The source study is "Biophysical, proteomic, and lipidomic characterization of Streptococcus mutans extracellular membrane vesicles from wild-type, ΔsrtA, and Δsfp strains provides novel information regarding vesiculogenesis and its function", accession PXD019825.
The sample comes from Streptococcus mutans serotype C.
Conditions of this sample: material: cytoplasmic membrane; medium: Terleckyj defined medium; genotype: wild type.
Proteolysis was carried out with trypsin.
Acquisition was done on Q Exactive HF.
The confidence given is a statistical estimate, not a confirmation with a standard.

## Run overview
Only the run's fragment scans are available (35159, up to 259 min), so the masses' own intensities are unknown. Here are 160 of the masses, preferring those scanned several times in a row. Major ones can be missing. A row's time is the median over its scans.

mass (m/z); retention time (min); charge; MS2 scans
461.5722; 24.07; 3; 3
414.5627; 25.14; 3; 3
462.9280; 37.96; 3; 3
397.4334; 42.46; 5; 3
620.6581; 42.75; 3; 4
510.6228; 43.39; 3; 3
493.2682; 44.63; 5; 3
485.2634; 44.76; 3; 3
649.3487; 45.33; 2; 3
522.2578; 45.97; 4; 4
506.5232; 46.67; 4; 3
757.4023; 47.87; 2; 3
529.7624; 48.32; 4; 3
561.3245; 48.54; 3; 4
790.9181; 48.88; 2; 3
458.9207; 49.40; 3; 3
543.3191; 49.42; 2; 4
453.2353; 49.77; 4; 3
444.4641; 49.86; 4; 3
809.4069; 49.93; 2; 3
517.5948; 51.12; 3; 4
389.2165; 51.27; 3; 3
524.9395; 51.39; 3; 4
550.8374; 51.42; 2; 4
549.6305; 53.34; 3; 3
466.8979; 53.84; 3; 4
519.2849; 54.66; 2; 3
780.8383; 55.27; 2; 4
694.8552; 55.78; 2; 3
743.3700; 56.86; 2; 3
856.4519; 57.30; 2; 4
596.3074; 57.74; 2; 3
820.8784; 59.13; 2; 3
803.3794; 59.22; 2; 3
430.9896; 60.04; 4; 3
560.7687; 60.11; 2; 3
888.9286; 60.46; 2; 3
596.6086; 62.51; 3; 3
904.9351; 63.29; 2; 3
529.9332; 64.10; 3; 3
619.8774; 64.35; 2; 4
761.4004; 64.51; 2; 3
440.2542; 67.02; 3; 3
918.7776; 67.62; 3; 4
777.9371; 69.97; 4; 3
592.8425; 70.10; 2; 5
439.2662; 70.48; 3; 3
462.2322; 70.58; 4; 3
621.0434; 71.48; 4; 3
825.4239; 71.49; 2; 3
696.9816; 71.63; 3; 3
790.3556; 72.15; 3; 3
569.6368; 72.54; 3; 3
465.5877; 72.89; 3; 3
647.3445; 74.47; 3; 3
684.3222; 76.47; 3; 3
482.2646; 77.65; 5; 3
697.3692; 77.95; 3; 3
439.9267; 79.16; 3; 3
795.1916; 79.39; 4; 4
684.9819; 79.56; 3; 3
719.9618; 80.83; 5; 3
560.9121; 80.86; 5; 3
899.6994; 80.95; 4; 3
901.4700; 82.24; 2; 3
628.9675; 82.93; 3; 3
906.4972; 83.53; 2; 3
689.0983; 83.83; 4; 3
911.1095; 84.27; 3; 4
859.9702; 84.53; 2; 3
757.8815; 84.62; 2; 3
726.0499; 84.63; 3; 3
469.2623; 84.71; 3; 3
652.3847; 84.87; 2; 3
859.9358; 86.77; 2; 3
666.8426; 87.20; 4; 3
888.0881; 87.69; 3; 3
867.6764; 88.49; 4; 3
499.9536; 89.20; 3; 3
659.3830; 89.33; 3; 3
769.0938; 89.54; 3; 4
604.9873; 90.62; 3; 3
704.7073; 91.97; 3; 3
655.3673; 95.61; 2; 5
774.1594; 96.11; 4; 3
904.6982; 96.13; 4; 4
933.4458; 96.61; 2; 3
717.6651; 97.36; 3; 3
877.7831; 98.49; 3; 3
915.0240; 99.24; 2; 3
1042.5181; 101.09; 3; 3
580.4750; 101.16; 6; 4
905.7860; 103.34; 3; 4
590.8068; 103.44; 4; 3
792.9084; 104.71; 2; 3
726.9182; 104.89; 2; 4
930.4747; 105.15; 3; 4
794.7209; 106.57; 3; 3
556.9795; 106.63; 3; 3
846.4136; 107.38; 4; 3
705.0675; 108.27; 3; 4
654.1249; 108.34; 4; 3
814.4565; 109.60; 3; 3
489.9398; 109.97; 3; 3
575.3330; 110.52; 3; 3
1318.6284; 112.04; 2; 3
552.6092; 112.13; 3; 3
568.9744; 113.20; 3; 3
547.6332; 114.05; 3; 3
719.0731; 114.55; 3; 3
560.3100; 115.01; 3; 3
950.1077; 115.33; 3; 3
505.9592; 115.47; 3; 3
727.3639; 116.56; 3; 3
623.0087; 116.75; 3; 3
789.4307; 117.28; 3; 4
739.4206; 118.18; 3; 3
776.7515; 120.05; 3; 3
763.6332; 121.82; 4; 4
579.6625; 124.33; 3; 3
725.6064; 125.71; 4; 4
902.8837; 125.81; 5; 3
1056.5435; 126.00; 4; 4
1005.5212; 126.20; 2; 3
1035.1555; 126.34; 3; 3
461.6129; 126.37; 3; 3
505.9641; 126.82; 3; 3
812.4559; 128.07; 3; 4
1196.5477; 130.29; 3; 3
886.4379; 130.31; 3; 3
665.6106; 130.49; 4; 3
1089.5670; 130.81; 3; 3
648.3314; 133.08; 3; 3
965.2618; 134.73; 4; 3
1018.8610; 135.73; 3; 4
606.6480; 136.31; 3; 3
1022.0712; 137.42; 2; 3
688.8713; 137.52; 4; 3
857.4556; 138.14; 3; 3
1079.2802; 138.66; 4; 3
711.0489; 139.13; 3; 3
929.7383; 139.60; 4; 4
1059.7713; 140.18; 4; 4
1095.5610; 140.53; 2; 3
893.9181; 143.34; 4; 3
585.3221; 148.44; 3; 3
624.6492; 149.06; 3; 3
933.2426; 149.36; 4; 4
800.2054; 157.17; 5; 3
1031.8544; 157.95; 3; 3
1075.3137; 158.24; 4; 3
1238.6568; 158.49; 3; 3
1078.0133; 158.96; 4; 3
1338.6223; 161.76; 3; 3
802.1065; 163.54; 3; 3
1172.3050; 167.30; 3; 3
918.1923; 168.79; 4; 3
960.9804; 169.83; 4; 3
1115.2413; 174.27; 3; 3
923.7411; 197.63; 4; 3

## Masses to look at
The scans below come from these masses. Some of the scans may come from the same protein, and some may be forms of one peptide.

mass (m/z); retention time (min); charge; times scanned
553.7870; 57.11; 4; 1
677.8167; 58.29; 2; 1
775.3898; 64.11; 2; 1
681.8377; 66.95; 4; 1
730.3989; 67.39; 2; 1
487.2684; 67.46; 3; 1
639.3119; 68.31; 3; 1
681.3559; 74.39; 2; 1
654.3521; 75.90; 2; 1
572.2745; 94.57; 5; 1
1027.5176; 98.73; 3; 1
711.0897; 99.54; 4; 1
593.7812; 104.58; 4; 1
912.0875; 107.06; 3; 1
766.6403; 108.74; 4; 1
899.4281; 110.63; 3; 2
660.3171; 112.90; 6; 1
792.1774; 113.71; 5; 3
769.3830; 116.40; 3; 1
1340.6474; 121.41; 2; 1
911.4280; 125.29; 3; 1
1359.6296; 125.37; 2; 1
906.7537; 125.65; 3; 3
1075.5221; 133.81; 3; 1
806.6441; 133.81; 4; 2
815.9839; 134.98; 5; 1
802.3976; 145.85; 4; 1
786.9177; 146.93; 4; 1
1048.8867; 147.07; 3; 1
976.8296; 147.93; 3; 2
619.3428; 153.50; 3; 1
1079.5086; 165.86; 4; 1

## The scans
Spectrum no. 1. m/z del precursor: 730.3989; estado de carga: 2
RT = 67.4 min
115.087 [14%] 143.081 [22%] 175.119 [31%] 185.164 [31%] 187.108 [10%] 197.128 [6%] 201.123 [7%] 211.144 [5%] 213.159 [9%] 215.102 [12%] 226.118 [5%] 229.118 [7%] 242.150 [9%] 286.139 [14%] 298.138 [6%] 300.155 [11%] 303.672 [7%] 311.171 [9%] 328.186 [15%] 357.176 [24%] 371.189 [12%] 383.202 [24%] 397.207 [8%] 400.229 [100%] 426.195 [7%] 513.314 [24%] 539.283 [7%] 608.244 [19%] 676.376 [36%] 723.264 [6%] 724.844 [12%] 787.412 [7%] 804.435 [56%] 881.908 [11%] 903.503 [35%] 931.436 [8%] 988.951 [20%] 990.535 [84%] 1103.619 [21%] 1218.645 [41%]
Assignment: AAVDLSVQYIPQR
ID confidence: 99%
Ion assignments: 115.087 a2; 143.081 b2; 175.119 y1; 187.108 internal SV; 201.123 internal LS; 211.144 internal IP; 215.102 internal VD; 226.118 internal PQ; 229.118 internal DL; 242.150 b3; 286.139 internal AVD; 328.186 internal VDL; 357.176 b4; 383.202 y3-NH3; 400.229 y3; 513.314 y4; 539.283 b6-H2O; 676.376 y5; 787.412 y6-NH3; 804.435 y6; 903.503 y7; 990.535 y8; 1103.619 y9; 1218.645 y10

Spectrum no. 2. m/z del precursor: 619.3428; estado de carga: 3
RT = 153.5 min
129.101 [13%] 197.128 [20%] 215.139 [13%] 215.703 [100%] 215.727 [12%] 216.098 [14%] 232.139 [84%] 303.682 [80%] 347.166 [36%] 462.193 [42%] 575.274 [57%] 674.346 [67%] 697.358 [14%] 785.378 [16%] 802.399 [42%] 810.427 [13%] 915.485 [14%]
Assignment: ADSQVITLLLQVLDDGR
ID confidence: 90%
Ion assignments: 197.128 internal IT-H2O; 215.139 internal IT; 216.098 internal SQ; 232.139 y2; 347.166 y3; 462.193 y4; 575.274 y5; 674.346 y6; 697.358 b7-H2O; 785.378 y7-NH3; 802.399 y7; 810.427 b8-H2O; 915.485 y8

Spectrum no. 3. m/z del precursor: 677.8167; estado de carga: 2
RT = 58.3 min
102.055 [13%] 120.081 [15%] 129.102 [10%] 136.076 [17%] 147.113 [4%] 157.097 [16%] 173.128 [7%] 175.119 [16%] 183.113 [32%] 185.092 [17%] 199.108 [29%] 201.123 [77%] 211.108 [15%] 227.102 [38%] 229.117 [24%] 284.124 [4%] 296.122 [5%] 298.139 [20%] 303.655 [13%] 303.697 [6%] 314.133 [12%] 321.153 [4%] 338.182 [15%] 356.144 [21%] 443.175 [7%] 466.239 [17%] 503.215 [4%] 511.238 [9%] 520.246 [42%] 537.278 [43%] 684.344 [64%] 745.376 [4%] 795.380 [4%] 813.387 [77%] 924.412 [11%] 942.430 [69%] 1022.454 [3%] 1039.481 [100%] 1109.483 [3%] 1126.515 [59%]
Assignment: EVSPEEFAQYR
ID confidence: 99%
Ion assignments: 102.055 a1; 120.081 imm F; 136.076 imm Y; 157.097 internal SP-CO; 175.119 y1; 185.092 internal SP; 199.108 internal PE-CO; 201.123 a2; 211.108 b2-H2O; 227.102 internal PE; 229.117 b2; 296.122 internal SPE-H2O; 298.139 b3-H2O; 314.133 internal SPE; 321.153 y2-NH3; 338.182 y2; 356.144 internal PEE; 443.175 internal SPEE; 466.239 y3; 503.215 internal PEEF; 511.238 y8-H2O++; 520.246 y8++; 537.278 y4; 684.344 y5; 795.380 y6-H2O; 813.387 y6; 924.412 y7-H2O; 942.430 y7; 1022.454 y8-NH3; 1039.481 y8; 1109.483 y9-NH3; 1126.515 y9

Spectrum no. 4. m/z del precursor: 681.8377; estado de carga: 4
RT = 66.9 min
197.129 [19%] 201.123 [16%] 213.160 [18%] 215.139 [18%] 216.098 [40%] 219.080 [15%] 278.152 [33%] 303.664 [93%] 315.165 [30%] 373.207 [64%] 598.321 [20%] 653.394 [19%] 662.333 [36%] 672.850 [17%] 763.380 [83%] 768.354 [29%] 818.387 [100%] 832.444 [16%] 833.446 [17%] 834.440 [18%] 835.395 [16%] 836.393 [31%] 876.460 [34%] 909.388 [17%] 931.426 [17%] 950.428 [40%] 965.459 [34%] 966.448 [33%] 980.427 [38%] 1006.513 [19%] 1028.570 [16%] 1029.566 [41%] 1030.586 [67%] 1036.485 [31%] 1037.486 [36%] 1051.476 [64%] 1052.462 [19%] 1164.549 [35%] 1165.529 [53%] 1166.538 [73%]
Assignment: NTVIIATSNAGFGNEALTGQEDKDMK
ID confidence: 90%
Ion assignments: 216.098 b2; 278.152 y2; 315.165 b3; 768.354 y14++; 950.428 y8; 1051.476 y9; 1164.549 y10
Likely co-fragmented peptide: RNMTSLDFAEITTSTPEK [z=3] - 373.207 y3; 662.333 y6; 763.380 y7; 818.387 b7; 876.460 y8; 1036.485 b9; 1165.529 b10

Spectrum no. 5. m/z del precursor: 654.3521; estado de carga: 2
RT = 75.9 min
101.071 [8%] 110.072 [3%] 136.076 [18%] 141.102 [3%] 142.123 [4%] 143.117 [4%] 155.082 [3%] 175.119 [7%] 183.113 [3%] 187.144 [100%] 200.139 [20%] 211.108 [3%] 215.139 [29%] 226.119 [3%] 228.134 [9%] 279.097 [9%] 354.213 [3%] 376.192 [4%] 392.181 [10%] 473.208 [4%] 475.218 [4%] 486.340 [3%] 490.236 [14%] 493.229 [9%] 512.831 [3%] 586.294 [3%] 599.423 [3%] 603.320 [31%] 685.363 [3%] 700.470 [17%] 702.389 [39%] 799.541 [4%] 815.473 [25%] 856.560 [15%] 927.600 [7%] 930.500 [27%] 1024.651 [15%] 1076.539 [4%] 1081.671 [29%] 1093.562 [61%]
Assignment: TIYDIVLNSNR
ID confidence: 99%
Ion assignments: 136.076 imm Y; 175.119 y1; 187.144 a2; 215.139 b2; 279.097 internal YD; 376.192 y3; 392.181 internal IYD; 473.208 y4-NH3; 475.218 b4-H2O; 490.236 y4; 493.229 b4; 586.294 y5-NH3; 603.320 y5; 685.363 y6-NH3; 702.389 y6; 815.473 y7; 930.500 y8; 1076.539 y9-NH3; 1093.562 y9
Likely co-fragmented peptide: NIGPAGVTIVIVR [z=2] - 228.134 b2; 486.340 y4; 599.423 y5; 700.470 y6; 799.541 y7; 856.560 y8; 927.600 y9; 1024.651 y10; 1081.671 y11

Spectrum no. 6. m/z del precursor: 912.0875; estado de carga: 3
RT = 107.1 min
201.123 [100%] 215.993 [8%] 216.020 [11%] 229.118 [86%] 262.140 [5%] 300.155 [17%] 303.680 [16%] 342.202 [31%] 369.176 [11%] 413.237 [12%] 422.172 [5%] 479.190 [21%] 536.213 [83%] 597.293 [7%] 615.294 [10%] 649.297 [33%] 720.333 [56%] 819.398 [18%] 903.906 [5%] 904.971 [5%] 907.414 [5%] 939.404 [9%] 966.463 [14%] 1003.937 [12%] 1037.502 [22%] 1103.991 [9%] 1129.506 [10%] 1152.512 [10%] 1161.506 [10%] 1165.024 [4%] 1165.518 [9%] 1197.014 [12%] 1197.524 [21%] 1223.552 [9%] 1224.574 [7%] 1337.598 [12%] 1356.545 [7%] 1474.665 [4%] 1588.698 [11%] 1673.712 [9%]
Assignment: DIIADSIEAAM[Oxidation]GGHNADAFVAIGGC[Carbamidomethyl]DK
ID confidence: 99%
Ion assignments: 201.123 a2; 229.118 b2; 262.140 y2; 300.155 internal IAD; 342.202 b3; 413.237 b4; 422.172 y3; 479.190 y4; 536.213 y5; 597.293 b6-H2O; 615.294 b6; 649.297 y6; 720.333 y7; 819.398 y8; 903.906 y18++; 907.414 y19-CH4SO++; 939.404 y19++; 966.463 y9; 1003.937 y20++; 1037.502 y10; 1103.991 y22++; 1129.506 y23-CH4SO++; 1152.512 y23-H2O++; 1161.506 y23++; 1165.024 y24-CH4SO++; 1165.518 y24-CH4SO++ M+1; 1197.014 y24++; 1197.524 y24++ M+1; 1223.552 y12; 1337.598 y13; 1474.665 y14; 1588.698 y16

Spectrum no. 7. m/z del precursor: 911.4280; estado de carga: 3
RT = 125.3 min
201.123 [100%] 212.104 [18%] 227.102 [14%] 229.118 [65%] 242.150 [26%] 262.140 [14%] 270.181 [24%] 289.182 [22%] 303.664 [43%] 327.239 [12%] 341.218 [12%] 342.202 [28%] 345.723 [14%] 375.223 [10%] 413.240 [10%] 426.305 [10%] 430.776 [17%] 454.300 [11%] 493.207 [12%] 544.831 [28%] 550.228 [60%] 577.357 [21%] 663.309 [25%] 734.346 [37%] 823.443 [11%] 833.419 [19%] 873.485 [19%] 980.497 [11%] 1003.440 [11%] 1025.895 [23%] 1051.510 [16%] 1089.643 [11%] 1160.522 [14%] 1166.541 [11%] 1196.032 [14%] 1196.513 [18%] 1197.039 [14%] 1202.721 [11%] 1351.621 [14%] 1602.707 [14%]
Compared with scan 6, this peptide measures about 1.98 Da lighter. The peaks in common include scan 6's b2, b3, b4 and y2. Shifted by that mass, divided by the ion's charge: that scan's y23++ to 1160.522, y24++ to 1196.032.
Assignment: DIIADSIEAAMGGHNADAFVAIGGC[Propionamide]DK
ID confidence: 75%
Other contenders: anything else (confidence 25%)
Ion assignments: 201.123 a2; 229.118 b2; 242.150 internal AIG; 262.140 y2; 341.218 internal VAIG; 342.202 b3; 413.240 b4; 493.207 y4; 550.228 y5; 663.309 y6; 734.346 y7; 833.419 y8; 980.497 y9; 1051.510 y10; 1160.522 y23++; 1166.541 y11; 1196.032 y24++; 1351.621 y13; 1602.707 y16

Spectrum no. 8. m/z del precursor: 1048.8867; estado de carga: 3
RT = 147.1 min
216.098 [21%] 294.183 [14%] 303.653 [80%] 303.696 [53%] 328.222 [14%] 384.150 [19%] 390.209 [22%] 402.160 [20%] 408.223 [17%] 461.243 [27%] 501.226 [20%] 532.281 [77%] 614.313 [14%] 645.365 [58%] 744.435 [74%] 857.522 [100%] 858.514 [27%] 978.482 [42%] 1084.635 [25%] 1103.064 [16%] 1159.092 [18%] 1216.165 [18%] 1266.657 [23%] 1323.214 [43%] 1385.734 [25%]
Assignment: ADSQVITLLLQVLDDGRLTDGQGNTINFK
ID confidence: 90%
Ion assignments: 294.183 y2; 328.222 internal ITL; 384.150 b4-H2O; 390.209 y3-H2O; 402.160 b4; 408.223 y3; 461.243 y8++; 501.226 b5; 614.313 b6; 978.482 y9; 1159.092 y21++

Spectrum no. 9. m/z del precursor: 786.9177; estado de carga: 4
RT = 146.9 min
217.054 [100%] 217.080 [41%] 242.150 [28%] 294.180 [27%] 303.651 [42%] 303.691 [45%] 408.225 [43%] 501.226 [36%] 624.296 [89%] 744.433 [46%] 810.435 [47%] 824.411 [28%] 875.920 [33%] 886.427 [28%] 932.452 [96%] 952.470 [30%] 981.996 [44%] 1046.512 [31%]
The same neutral mass as scan 8, in a different charge state and at about the same time. Shared peaks include scan 8's b5, y2 and y3.
Assignment: ADSQVITLLLQVLDDGRLTDGQGNTINFK
ID confidence: 60%
Other contenders: anything else (confidence 40%)
Ion assignments: 294.180 y2; 408.225 y3; 501.226 b5; 810.435 b8-H2O; 875.920 y16++; 932.452 y17++; 981.996 y18++

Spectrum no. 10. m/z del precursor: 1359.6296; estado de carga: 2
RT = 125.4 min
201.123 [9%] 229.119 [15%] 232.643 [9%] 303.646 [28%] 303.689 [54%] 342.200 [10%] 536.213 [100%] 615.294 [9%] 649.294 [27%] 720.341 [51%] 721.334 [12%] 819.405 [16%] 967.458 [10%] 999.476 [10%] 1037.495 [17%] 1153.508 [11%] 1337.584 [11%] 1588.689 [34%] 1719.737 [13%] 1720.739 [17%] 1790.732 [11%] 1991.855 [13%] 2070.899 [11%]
Relative to scan 6, the neutral mass is about 16.00 Da lighter. Recurring here: scan 6's b3, b6, y5, y6, y7, y8, y10 and y16. Moved by the same mass, divided by the ion's charge: that scan's y23++ to 1153.508.
Assignment: DIIADSIEAAMGGHNADAFVAIGGC[Carbamidomethyl]DK
ID confidence: 90%
Ion assignments: 201.123 a2; 229.119 b2; 342.200 b3; 536.213 y5; 615.294 b6; 649.294 y6; 720.341 y7; 819.405 y8; 1037.495 y10; 1153.508 y23++; 1588.689 y16; 1719.737 y17; 1720.739 y17 M+1

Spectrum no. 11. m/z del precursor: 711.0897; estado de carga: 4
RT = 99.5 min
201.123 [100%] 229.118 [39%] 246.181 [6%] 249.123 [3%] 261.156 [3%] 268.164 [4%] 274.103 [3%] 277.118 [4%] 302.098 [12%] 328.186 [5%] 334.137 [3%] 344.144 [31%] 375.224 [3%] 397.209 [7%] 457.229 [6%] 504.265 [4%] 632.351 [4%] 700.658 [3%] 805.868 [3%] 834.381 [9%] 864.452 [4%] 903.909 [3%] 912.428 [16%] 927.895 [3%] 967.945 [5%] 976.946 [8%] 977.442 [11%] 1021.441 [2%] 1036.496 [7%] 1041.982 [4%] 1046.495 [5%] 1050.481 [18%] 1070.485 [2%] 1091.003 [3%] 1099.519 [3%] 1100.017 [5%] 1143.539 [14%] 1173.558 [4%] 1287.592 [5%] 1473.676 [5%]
Assignment: DIDLVSVFEGVGHWNHGDMTKEEVK
ID confidence: 90%
Ion assignments: 201.123 a2; 229.118 b2; 246.181 y2; 249.123 internal FE-CO; 277.118 internal FE; 328.186 internal DLV; 334.137 internal FEG; 344.144 b3; 375.224 y3; 457.229 b4; 504.265 y4; 700.658 y18+++; 805.868 y13++; 834.381 y14++; 864.452 y7; 903.909 y16-NH3++; 912.428 y16++; 967.945 y17-H2O++; 976.946 y17++; 977.442 y17++ M+1; 1036.496 y9; 1050.481 y18++; 1091.003 y19-H2O++; 1100.017 y19++; 1143.539 y20++; 1173.558 y10; 1287.592 y11; 1473.676 y12

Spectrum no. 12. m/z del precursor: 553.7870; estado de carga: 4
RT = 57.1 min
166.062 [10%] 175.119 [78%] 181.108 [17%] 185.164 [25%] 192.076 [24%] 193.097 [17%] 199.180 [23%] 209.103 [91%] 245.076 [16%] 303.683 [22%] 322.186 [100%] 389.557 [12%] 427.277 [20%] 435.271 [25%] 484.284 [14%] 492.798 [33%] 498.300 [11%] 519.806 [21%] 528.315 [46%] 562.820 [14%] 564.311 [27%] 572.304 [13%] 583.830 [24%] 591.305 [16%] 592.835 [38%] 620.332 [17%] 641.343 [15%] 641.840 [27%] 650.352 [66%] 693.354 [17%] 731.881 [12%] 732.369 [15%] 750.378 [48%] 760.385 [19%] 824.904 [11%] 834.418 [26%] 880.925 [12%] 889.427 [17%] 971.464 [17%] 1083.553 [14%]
Assignment: AHLIEEGYDEAMGVRPLRR
ID confidence: 99%
Ion assignments: 175.119 y1; 181.108 a2; 209.103 b2; 245.076 internal DE; 322.186 b3; 427.277 y7++; 435.271 b4; 484.284 y8-NH3++; 492.798 y8++; 519.806 y9-NH3++; 528.315 y9++; 564.311 b5; 583.830 y10-H2O++; 592.835 y10++; 641.343 y11-H2O++; 641.840 y11-NH3++; 650.352 y11++; 693.354 b6; 731.881 y12++; 732.369 b7-H2O; 750.378 b7; 760.385 y13++; 824.904 y14++; 880.925 y15-NH3++; 889.427 y15++

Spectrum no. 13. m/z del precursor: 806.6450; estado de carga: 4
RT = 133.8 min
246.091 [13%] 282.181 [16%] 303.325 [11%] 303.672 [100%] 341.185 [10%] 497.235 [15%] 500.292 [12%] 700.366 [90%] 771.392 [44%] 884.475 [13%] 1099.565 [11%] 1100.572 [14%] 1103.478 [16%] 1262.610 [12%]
Assignment: NMPGSVIAM[Oxidation]AN[Deamidated]MDIPAIFAYGGTIAPGNLDGK
ID confidence: 25%
Other contenders: NMPGSVIAM[Oxidation]ANMDIPAIFAYGGTIAPGNLDGK at M+1 (confidence 15%); NMPGSVIAMANM[Oxidation]DIPAIFAYGGTIAPGNLDGK at M+1 (confidence 15%); anything else (confidence 45%)
Ion assignments (best match): 246.091 b2; 282.181 internal IPA; 497.235 internal PGNLD; 771.392 y8; 884.475 y9; 1099.565 y12; 1100.572 y12 M+1; 1103.478 b11

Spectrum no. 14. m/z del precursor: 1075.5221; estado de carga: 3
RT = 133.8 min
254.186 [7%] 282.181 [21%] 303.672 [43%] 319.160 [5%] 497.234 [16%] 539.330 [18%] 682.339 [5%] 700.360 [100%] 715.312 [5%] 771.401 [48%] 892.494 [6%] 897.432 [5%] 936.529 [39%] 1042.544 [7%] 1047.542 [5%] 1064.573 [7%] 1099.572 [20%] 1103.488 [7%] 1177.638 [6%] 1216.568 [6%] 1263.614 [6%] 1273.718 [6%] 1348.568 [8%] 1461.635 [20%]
Assignment: NMPGSVIAM[Oxidation]ANMDIPAIFAYGGTIAPGNLDGK at M+2
ID confidence: 25%
Other contenders: NM[Oxidation]PGSVIAMANMDIPAIFAYGGTIAPGNLDGK at M+2 (confidence 15%); NMPGSVIAMANM[Oxidation]DIPAIFAYGGTIAPGNLDGK at M+2 (confidence 15%); anything else (confidence 45%)
These differ only in where the modification sits.
Ion assignments (best match): 282.181 internal IPA; 319.160 y3; 497.234 internal PGNLD; 700.360 y7; 771.401 y8; 1042.544 y11; 1099.572 y12; 1348.568 b13

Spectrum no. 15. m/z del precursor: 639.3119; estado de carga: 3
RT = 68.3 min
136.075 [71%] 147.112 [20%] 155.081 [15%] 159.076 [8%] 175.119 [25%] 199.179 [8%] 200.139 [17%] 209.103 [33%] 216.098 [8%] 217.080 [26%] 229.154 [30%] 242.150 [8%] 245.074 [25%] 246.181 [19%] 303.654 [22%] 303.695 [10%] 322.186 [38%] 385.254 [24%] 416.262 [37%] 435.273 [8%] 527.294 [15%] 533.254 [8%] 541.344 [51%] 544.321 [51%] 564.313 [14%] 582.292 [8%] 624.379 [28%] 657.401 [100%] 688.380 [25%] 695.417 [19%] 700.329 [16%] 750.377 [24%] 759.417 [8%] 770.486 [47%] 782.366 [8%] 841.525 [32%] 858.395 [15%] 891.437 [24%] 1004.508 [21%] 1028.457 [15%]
Against scan 12, this peptide measures about 296.21 Da lighter. The peaks in common include scan 12's b2, b3, b4, b5 and b7.
Assignment: AHLIEEGYDEAM[Oxidation]GVRPL
ID confidence: 99%
Ion assignments: 136.075 imm Y; 209.103 b2; 229.154 y2; 322.186 b3; 385.254 y3; 435.273 b4; 541.344 y5; 564.313 b5; 624.379 y6-CH4SO; 688.380 y6; 695.417 y7-CH4SO; 750.377 b7; 759.417 y7; 1028.457 b9

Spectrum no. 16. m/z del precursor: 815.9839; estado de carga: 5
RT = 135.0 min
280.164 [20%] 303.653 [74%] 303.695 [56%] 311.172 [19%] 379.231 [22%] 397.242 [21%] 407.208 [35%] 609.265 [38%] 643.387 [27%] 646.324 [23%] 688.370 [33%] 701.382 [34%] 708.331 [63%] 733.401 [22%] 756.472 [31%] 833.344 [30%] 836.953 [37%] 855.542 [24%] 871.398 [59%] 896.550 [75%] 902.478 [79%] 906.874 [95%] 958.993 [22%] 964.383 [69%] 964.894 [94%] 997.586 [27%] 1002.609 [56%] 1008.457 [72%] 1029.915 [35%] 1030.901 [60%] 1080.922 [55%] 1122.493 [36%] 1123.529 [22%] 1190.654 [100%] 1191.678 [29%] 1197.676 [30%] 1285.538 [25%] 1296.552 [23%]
Assignment: SAIPHGVAGDKVIQLGEMLTMDFGC[Carbamidomethyl]YYNHYVSDMTR
ID confidence: 90%
Ion assignments: 407.208 y3; 609.265 y5; 708.331 y6; 733.401 b8; 833.344 y13++; 836.953 b17++; 871.398 y7; 902.478 b18++; 906.874 y14++; 964.383 y15++; 1008.457 y8; 1029.915 y16++; 1122.493 y9; 1123.529 b30+++

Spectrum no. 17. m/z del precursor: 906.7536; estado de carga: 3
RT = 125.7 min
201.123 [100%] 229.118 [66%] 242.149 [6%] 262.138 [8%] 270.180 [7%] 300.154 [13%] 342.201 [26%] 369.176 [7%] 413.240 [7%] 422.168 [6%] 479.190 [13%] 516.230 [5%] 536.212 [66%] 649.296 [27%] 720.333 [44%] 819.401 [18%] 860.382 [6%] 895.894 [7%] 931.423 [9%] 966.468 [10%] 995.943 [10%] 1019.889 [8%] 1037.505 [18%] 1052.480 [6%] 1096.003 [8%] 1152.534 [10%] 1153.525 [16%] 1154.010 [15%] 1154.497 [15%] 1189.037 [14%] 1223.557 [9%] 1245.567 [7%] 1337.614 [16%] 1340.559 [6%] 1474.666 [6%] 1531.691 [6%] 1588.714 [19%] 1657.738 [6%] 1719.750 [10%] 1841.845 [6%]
Same neutral mass as scan 10, in a different charge state and at about the same time. The peaks in common include that scan's b3, y5, y6, y7, y8, y10, y16 and y17.
Assignment: DIIADSIEAAMGGHNADAFVAIGGC[Carbamidomethyl]DK
ID confidence: 99%
Ion assignments: 201.123 a2; 229.118 b2; 242.149 internal AIG; 262.138 y2; 300.154 internal IAD; 342.201 b3; 413.240 b4; 422.168 y3; 479.190 y4; 536.212 y5; 649.296 y6; 720.333 y7; 819.401 y8; 860.382 y17++; 895.894 y18++; 931.423 y19++; 966.468 y9; 995.943 y20++; 1037.505 y10; 1052.480 y21++; 1096.003 y22++; 1152.534 y11; 1189.037 y24++; 1223.557 y12; 1245.567 y25++; 1337.614 y13; 1474.666 y14; 1531.691 y15; 1588.714 y16; 1719.750 y17

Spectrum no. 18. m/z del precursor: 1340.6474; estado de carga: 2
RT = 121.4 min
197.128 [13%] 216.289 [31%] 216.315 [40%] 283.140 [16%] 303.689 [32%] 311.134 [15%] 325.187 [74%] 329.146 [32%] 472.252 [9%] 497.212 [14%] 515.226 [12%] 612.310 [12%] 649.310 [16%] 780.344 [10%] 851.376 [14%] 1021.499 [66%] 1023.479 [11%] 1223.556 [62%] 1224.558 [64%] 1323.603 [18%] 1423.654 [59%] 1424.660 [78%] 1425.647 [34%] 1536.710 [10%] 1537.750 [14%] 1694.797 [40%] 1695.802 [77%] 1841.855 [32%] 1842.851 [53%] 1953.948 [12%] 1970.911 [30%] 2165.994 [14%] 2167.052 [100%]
Assignment: EAGAWPVQFGTITVSDGIAMGTQGMR
ID confidence: 90%
Ion assignments: 311.134 b4-H2O; 325.187 internal PVQ; 329.146 b4; 472.252 internal PVQF; 497.212 b5-H2O; 515.226 b5; 649.310 y6; 780.344 y7; 851.376 y8; 1021.499 y10; 1223.556 y12; 1224.558 y12 M+1; 1423.654 y14; 1424.660 y14 M+1; 1694.797 y17; 1695.802 y17 M+1; 1841.855 y18; 1842.851 y18 M+1

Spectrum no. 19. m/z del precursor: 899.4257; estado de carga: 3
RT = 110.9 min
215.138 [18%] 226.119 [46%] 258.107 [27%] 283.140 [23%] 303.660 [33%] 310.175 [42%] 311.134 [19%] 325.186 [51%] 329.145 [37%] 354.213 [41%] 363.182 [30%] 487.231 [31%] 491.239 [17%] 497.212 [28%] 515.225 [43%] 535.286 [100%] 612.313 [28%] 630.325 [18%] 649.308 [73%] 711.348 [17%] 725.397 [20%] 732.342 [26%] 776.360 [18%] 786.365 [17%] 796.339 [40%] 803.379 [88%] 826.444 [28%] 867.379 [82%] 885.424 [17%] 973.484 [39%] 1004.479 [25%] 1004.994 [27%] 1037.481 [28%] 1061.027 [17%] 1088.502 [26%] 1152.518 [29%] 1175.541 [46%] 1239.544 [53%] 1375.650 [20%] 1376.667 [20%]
Against scan 18, the neutral mass is about 15.98 Da heavier. Shared peaks include scan 18's b4, b5 and y6. Moved by the same mass: that scan's y10 to 1037.481, y12 to 1239.544.
Assignment: EAGAWPVQFGTITVSDGIAM[Oxidation]GTQGMR
ID confidence: 90%
Ion assignments: 258.107 b3; 311.134 b4-H2O; 325.186 internal PVQ; 329.145 b4; 363.182 y3; 487.231 a5; 491.239 y4; 497.212 b5-H2O; 515.225 b5; 630.325 internal PVQFGT; 649.308 y6; 711.348 b7; 732.342 y7-CH4SO; 796.339 y7; 803.379 y8-CH4SO; 867.379 y8; 973.484 y10-CH4SO; 1037.481 y10; 1152.518 y11; 1175.541 y12-CH4SO; 1239.544 y12

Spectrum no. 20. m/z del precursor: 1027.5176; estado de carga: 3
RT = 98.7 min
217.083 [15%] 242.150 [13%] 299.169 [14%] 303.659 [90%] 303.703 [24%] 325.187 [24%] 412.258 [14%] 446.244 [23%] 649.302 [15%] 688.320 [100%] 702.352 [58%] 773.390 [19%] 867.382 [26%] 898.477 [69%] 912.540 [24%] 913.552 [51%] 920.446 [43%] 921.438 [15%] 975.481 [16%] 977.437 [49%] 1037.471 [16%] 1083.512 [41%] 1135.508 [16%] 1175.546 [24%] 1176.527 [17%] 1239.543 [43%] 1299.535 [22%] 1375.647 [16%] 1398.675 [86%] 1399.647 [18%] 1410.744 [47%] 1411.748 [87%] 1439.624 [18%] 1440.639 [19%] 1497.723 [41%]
Assignment: VGVKEAGAWPVQFGTITVSDGIAM[Oxidation]GTQGMR at M+1
ID confidence: 60%
Other contenders: anything else (confidence 40%)
Ion assignments: 649.302 y6; 867.382 y8; 898.477 b9; 920.446 y18-H2O++; 1037.471 y10; 1175.546 y12-CH4SO; 1239.543 y12

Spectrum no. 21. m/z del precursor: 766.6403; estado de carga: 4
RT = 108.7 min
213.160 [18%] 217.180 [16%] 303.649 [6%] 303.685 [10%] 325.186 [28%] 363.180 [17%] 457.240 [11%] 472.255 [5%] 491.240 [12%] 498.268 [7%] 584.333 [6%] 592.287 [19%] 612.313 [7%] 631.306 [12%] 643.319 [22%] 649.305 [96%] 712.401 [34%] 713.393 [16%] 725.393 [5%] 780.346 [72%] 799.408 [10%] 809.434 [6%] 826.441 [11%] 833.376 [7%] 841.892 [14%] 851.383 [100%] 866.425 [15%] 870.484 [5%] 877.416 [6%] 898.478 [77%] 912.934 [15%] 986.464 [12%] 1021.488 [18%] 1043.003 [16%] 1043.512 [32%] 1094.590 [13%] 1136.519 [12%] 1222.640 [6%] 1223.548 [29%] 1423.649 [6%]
Relative to scan 18, this peptide measures about 383.25 Da heavier. Shared peaks include that scan's y6, y7, y8, y10, y12 and y14. Shifted by that mass: scan 18's b4 to 712.401 (b8 here), b5 to 898.478 (b9 here).
Assignment: VGVKEAGAWPVQFGTITVSDGIAMGTQGMR
ID confidence: 99%
Ion assignments: 325.186 internal PVQ; 363.180 y3; 472.255 internal PVQF; 491.240 y4; 498.268 b10++; 584.333 b6; 592.287 y5; 631.306 y6-H2O; 649.305 y6; 712.401 b8; 780.346 y7; 833.376 y8-H2O; 851.383 y8; 870.484 a9; 898.478 b9; 912.934 y18-NH3++; 1021.488 y10; 1094.590 b11; 1136.519 y11; 1222.640 b12; 1223.548 y12; 1423.649 y14

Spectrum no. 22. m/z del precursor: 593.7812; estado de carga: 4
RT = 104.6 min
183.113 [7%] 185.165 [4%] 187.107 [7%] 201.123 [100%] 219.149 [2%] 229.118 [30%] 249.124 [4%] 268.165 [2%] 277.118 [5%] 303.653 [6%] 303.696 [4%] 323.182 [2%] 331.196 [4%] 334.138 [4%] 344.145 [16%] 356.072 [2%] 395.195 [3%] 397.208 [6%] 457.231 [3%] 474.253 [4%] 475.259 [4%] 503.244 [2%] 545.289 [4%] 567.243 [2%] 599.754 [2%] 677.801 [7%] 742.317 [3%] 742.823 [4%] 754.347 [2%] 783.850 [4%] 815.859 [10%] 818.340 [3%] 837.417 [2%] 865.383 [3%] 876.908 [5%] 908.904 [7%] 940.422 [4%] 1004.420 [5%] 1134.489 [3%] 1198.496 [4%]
Relative to scan 11, this peptide measures about 469.23 Da lighter. Shared peaks include scan 11's b2, b3 and b4. Moved by the same mass, divided by the ion's charge: scan 11's y11 to 818.340 (y7 here), y12 to 1004.420 (y8 here), y14++ to 599.754 (y10++ here), y16++ to 677.801 (y12++ here), y17++ to 742.317 (y13++ here).
Assignment: DIDLVSVFEGVGHWNHGDM[Oxidation]TK
ID confidence: 99%
Ion assignments: 187.107 internal VS; 201.123 a2; 229.118 b2; 249.124 internal FE-CO; 277.118 internal FE; 331.196 y3-CH4SO; 334.138 internal FEG; 344.145 b3; 395.195 y3; 457.231 b4; 503.244 y5-CH4SO; 567.243 y5; 599.754 y10++; 677.801 y12++; 742.317 y13++; 742.823 y13++ M+1; 754.347 y7-CH4SO; 783.850 y14-CH4SO++; 815.859 y14++; 818.340 y7; 865.383 y15++; 876.908 y16-CH4SO++; 908.904 y16++; 940.422 y8-CH4SO; 1004.420 y8; 1198.496 y10

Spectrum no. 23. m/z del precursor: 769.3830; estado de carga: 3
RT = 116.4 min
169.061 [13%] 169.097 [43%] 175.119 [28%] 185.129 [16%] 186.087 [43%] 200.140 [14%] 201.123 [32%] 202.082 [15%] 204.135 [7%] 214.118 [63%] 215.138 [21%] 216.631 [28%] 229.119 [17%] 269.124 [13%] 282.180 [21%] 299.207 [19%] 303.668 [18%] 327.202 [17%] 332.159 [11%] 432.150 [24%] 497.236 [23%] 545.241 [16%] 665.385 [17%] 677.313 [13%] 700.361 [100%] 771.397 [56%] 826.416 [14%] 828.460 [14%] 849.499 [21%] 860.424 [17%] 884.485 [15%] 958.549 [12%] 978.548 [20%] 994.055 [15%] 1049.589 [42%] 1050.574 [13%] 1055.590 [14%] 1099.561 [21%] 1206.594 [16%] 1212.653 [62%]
Assignment: ANMDIPAIFAYGGTIAPGNLDGK
ID confidence: 90%
Ion assignments: 169.061 b2-NH3; 186.087 b2; 204.135 y2; 269.124 internal PGN; 282.180 internal IPA; 432.150 b4; 497.236 internal PGNLD; 545.241 b5; 700.361 y7; 771.397 y8; 826.416 b8; 884.485 y9; 1099.561 y12

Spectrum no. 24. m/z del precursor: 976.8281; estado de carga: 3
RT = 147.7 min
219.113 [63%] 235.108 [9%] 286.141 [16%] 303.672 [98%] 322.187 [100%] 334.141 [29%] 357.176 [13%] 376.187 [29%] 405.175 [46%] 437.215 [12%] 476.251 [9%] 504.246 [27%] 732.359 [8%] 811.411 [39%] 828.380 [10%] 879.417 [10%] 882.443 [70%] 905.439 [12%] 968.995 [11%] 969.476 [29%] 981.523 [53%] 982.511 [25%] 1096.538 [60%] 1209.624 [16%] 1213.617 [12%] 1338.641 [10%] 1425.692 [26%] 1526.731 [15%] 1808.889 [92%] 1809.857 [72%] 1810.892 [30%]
Assignment: AFADVLDFIKPGQTSELDVANFLDFR
ID confidence: 99%
Ion assignments: 219.113 b2; 286.141 internal ADV; 322.187 y2; 334.141 internal FAD; 376.187 internal LDF; 405.175 b4; 437.215 y3; 476.251 a5; 504.246 b5; 732.359 b7; 811.411 y6; 879.417 b8; 882.443 y7; 968.995 y17++; 981.523 y8; 1096.538 y9; 1209.624 y10; 1425.692 y12; 1526.731 y13; 1808.889 y16

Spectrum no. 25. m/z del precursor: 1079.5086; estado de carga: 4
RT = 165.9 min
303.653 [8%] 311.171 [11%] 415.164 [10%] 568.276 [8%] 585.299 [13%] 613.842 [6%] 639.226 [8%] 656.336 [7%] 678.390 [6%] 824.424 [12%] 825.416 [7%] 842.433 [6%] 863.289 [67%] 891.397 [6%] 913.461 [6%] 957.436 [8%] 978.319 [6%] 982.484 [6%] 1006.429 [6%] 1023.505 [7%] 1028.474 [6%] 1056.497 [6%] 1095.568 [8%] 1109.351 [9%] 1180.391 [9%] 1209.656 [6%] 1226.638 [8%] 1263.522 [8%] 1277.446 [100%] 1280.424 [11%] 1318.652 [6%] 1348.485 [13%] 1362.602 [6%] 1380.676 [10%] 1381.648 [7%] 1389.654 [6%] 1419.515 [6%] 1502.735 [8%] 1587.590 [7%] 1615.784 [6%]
Assignment: none found

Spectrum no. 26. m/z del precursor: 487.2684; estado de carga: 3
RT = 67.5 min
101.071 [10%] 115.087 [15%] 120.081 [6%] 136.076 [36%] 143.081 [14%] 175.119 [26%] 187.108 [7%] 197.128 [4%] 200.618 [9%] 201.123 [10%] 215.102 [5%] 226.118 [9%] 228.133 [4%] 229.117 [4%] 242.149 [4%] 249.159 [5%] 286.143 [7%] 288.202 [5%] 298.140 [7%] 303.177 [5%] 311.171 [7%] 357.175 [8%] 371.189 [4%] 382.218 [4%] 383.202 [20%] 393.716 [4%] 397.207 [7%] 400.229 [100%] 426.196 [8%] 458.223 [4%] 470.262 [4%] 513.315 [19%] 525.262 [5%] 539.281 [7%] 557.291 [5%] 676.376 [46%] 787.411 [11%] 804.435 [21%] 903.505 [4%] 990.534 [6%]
The same neutral mass as scan 1, at another charge and at about the same time. The peaks in common include scan 1's b4, y1, y3, y4, y5, y6, y7 and y8.
Assignment: AAVDLSVQYIPQR
ID confidence: 99%
Ion assignments: 101.071 imm Q; 115.087 a2; 136.076 imm Y; 143.081 b2; 175.119 y1; 187.108 internal SV; 200.618 y3++; 201.123 internal LS; 215.102 internal VD; 226.118 internal PQ; 228.133 internal VQ; 229.117 internal DL; 242.149 b3; 303.177 y2; 357.175 b4; 382.218 y3-H2O; 383.202 y3-NH3; 400.229 y3; 470.262 b5; 513.315 y4; 539.281 b6-H2O; 557.291 b6; 676.376 y5; 787.411 y6-NH3; 804.435 y6; 903.505 y7; 990.534 y8

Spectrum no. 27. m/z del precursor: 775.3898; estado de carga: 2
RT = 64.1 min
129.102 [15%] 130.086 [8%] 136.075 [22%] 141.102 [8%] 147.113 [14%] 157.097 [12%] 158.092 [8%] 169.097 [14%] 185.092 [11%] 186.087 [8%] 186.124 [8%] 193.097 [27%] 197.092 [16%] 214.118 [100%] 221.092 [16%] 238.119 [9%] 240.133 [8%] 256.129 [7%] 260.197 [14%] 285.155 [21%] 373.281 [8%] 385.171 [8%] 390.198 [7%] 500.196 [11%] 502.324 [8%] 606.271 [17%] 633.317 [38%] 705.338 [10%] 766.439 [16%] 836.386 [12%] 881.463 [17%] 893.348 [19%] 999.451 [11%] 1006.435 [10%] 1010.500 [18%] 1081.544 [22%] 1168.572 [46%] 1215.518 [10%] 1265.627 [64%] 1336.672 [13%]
Assignment: VNAPSAEDTYEILK
ID confidence: 99%
Ion assignments: 129.102 y1-H2O; 130.086 y1-NH3; 136.075 imm Y; 141.102 internal AP-CO; 147.113 y1; 157.097 internal PS-CO; 158.092 internal NA-CO; 169.097 internal AP; 185.092 internal PS; 186.087 internal NA; 186.124 a2; 197.092 b2-NH3; 214.118 b2; 238.119 internal APS-H2O; 256.129 internal APS; 260.197 y2; 285.155 b3; 373.281 y3; 385.171 internal PSAE; 500.196 internal PSAED; 502.324 y4; 633.317 y11++; 766.439 y6; 881.463 y7; 1010.500 y8; 1081.544 y9; 1168.572 y10; 1265.627 y11; 1336.672 y12
Likely co-fragmented peptide: GYLSQYMVTDNEK [z=2] - 221.092 b2; 390.198 y3; 606.271 y5; 705.338 y6; 836.386 y7; 999.451 y8

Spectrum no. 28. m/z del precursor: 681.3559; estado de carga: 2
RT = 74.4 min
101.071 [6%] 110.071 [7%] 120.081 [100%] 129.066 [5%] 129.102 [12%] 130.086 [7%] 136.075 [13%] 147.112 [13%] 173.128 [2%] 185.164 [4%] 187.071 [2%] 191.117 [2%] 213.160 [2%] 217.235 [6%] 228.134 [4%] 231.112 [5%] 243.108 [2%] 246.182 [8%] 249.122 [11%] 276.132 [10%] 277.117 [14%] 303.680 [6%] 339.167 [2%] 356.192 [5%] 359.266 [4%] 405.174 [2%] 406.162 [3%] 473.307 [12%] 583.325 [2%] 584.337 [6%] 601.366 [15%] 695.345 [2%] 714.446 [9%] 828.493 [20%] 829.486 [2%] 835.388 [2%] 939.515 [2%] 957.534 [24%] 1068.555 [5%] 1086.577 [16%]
Assignment: GAFEENIQNLVK
ID confidence: 99%
Ion assignments: 101.071 a2; 120.081 imm F; 129.066 b2; 129.102 y1-H2O; 130.086 y1-NH3; 147.112 y1; 185.164 internal LV-CO; 213.160 internal LV; 228.134 internal NI; 243.108 internal QN; 246.182 y2; 249.122 internal FE-CO; 276.132 b3; 277.117 internal FE; 356.192 internal NIQ; 359.266 y3; 405.174 b4; 406.162 internal FEE; 473.307 y4; 584.337 y5-NH3; 601.366 y5; 714.446 y6; 828.493 y7; 939.515 y8-H2O; 957.534 y8; 1068.555 y9-H2O; 1086.577 y9

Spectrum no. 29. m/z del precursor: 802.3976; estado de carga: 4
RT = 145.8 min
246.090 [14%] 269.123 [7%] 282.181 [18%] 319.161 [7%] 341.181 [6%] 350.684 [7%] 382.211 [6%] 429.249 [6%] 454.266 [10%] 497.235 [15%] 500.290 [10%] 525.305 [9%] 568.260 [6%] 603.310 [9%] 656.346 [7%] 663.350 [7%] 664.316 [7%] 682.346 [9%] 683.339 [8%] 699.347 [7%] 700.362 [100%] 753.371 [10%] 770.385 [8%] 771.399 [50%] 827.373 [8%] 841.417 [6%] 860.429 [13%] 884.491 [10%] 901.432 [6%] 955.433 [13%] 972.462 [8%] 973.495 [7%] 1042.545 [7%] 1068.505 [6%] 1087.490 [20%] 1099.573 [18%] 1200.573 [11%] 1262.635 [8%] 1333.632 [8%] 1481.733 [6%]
Compared with scan 23, the neutral mass is about 900.43 Da heavier. Shared peaks include scan 23's y7, y8 and y12.
Assignment: NMPGSVIAMANMDIPAIFAYGGTIAPGNLDGK
ID confidence: 90%
Ion assignments: 246.090 b2; 269.123 internal PGN; 282.181 internal IPA; 319.161 y3; 341.181 internal PGSV; 350.684 y7++; 382.211 internal PGNL; 429.249 internal PAIF; 454.266 internal PGSVI; 497.235 internal PGNLD; 525.305 internal PGSVIA; 603.310 y6; 663.350 internal PAIFAY; 682.346 y7-H2O; 683.339 y7-NH3; 699.347 b7; 700.362 y7; 770.385 b8; 771.399 y8; 901.432 b9; 955.433 b10-NH3; 972.462 b10; 1042.545 y11; 1099.573 y12; 1262.635 y13

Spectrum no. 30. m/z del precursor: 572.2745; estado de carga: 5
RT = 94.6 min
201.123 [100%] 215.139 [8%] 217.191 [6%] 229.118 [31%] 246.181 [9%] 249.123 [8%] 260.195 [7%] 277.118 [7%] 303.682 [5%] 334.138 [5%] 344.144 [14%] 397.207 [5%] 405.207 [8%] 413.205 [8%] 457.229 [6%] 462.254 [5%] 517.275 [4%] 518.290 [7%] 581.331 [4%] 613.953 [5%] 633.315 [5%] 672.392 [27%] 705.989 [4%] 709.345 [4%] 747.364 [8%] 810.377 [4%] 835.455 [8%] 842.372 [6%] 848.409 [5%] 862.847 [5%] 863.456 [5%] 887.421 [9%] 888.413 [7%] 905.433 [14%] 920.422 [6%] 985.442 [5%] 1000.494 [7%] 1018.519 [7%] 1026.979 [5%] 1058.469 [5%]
Relative to scan 11, this peptide measures about 16.01 Da heavier. Shared peaks include that scan's b2, b3, b4 and y2. Shifted by that mass, divided by the ion's charge: scan 11's y14++ to 842.372, y16++ to 920.422, y18++ to 1058.469, y18+++ to 705.989.
Assignment: DIDLVSVFEGVGHWNHGDM[Oxidation]TKEEVK
ID confidence: 90%
Ion assignments: 201.123 a2; 229.118 b2; 246.181 y2; 249.123 internal FE-CO; 277.118 internal FE; 334.138 internal FEG; 344.144 b3; 457.229 b4; 613.953 y16+++; 705.989 y18+++; 810.377 y14-CH4SO++; 842.372 y14++; 920.422 y16++; 1000.494 b9-H2O; 1058.469 y18++

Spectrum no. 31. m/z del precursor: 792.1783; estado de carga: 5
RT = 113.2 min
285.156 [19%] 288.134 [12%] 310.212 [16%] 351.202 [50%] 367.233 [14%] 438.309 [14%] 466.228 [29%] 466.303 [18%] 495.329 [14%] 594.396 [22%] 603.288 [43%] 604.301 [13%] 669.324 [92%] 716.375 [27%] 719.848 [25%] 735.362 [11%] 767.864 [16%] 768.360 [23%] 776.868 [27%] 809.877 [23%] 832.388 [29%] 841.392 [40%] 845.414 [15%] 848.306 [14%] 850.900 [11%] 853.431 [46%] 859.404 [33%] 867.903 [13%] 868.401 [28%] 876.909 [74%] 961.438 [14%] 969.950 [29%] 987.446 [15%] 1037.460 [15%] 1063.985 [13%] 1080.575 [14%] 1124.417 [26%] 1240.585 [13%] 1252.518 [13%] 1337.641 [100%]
Assignment: ATGMQDEDFEKPIVGVISTWAENTPC[Carbamidomethyl]NIHLHDFGK
ID confidence: 99%
Ion assignments: 288.134 internal TW; 310.212 internal PIV; 351.202 y3; 367.233 internal PIVG; 438.309 internal KPIV; 466.228 y4; 466.303 internal PIVGV; 603.288 y5; 669.324 y11++; 716.375 y6; 719.848 y12++; 735.362 internal PC[Carbamidomethyl]NIHL; 767.864 y13-H2O++; 768.360 y13-NH3++; 776.868 y13++; 809.877 b15++; 832.388 y14-H2O++; 841.392 y14++; 848.306 b8; 850.900 b16-NH3++; 853.431 y7; 859.404 b16++; 867.903 y15-H2O++; 868.401 y15-NH3++; 876.909 y15++; 961.438 y16-NH3++; 969.950 y16++; 1063.985 y18++; 1124.417 b10; 1240.585 y10; 1252.518 b11; 1337.641 y11

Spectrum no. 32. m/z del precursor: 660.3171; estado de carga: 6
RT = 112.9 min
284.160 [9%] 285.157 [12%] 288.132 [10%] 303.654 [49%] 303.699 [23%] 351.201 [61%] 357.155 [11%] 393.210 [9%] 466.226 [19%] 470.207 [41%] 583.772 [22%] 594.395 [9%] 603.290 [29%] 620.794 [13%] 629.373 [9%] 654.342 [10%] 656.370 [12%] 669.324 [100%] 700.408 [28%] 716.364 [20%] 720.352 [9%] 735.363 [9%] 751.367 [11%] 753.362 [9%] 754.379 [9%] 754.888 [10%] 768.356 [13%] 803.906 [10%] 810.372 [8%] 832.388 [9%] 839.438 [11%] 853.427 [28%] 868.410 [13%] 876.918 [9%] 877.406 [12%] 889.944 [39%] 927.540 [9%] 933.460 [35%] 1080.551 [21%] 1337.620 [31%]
Same neutral mass as scan 31, at another charge and at about the same time. The peaks in common include that scan's y3, y4, y5, y6, y7, y11, y11++ and y15++.
Assignment: ATGMQDEDFEKPIVGVISTWAENTPC[Carbamidomethyl]NIHLHDFGK
ID confidence: 90%
Ion assignments: 288.132 internal TW; 351.201 y3; 466.226 y4; 603.290 y5; 620.794 y10++; 669.324 y11++; 716.364 y6; 768.356 y13-NH3++; 832.388 y14-H2O++; 853.427 y7; 868.410 y15-NH3++; 876.918 y15++; 1080.551 y9; 1337.620 y11

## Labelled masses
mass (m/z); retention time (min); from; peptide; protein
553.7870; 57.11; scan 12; AHLIEEGYDEAMGVRPLRR; clp
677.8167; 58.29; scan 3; EVSPEEFAQYR; clp
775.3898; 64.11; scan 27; VNAPSAEDTYEILK; clp
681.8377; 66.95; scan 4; NTVIIATSNAGFGNEALTGQEDKDMK; clp
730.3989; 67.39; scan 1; AAVDLSVQYIPQR; clp
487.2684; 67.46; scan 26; AAVDLSVQYIPQR; clp
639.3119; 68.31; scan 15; AHLIEEGYDEAM[Oxidation]GVRPL; clp
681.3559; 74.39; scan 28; GAFEENIQNLVK; clp
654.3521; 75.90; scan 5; TIYDIVLNSNR; pepP
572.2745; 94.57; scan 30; DIDLVSVFEGVGHWNHGDM[Oxidation]TKEEVK; ilvD
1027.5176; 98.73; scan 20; VGVKEAGAWPVQFGTITVSDGIAM[Oxidation]GTQGMR at M+1 (uncertain); ilvD, if the peptide is right
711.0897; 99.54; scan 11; DIDLVSVFEGVGHWNHGDMTKEEVK; ilvD
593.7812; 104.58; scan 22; DIDLVSVFEGVGHWNHGDM[Oxidation]TK; ilvD
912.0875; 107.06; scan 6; DIIADSIEAAM[Oxidation]GGHNADAFVAIGGC[Carbamidomethyl]DK; ilvD
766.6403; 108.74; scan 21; VGVKEAGAWPVQFGTITVSDGIAMGTQGMR; ilvD
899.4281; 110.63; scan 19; EAGAWPVQFGTITVSDGIAM[Oxidation]GTQGMR; ilvD
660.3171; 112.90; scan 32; ATGMQDEDFEKPIVGVISTWAENTPC[Carbamidomethyl]NIHLHDFGK; ilvD
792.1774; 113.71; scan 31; ATGMQDEDFEKPIVGVISTWAENTPC[Carbamidomethyl]NIHLHDFGK; ilvD
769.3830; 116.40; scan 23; ANMDIPAIFAYGGTIAPGNLDGK; ilvD
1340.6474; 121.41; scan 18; EAGAWPVQFGTITVSDGIAMGTQGMR; ilvD
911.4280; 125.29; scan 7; DIIADSIEAAMGGHNADAFVAIGGC[Propionamide]DK (uncertain); ilvD, if the peptide is right
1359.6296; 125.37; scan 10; DIIADSIEAAMGGHNADAFVAIGGC[Carbamidomethyl]DK; ilvD
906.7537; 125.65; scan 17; DIIADSIEAAMGGHNADAFVAIGGC[Carbamidomethyl]DK; ilvD
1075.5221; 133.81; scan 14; NMPGSVIAM[Oxidation]ANMDIPAIFAYGGTIAPGNLDGK at M+2 (only a guess); ilvD, if the peptide is right
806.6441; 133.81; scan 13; NMPGSVIAM[Oxidation]AN[Deamidated]MDIPAIFAYGGTIAPGNLDGK (only a guess); ilvD, if the peptide is right
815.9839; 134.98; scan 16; SAIPHGVAGDKVIQLGEMLTMDFGC[Carbamidomethyl]YYNHYVSDMTR; pepP
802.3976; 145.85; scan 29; NMPGSVIAMANMDIPAIFAYGGTIAPGNLDGK; ilvD
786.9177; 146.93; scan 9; ADSQVITLLLQVLDDGRLTDGQGNTINFK (uncertain); clp, if the peptide is right
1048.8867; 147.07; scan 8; ADSQVITLLLQVLDDGRLTDGQGNTINFK; clp
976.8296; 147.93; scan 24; AFADVLDFIKPGQTSELDVANFLDFR; pepP
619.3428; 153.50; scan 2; ADSQVITLLLQVLDDGR; clp
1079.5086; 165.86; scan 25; unknown; -

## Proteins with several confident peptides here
- Scans 1, 2, 3, 4, 8, 12, 15, 26, 27 and 28: 9 peptides of Clp-like ATP-dependent protease, ATP-binding subunit (clp, Q8DUH3). These scans cover residues 40-50, 169-180, 256-269, 290-302, 531-585 and 646-664 of its 701 residues. Scan 9 may belong here too.
- Scans 5, 16 and 24: 3 peptides of Aminopeptidase P (pepP, Q8DSE4). These scans cover residues 146-171, 192-227 and 240-250 of its 354 residues.
- Scans 6, 10, 11, 17, 18, 19, 21, 22, 23, 29, 30, 31 and 32: 8 peptides of Dihydroxy-acid dehydratase (ilvD, Q8DRT7). These scans cover residues 31-65, 69-98 and 105-188 of its 571 residues. Scans 7, 13, 14 and 20 may belong here too.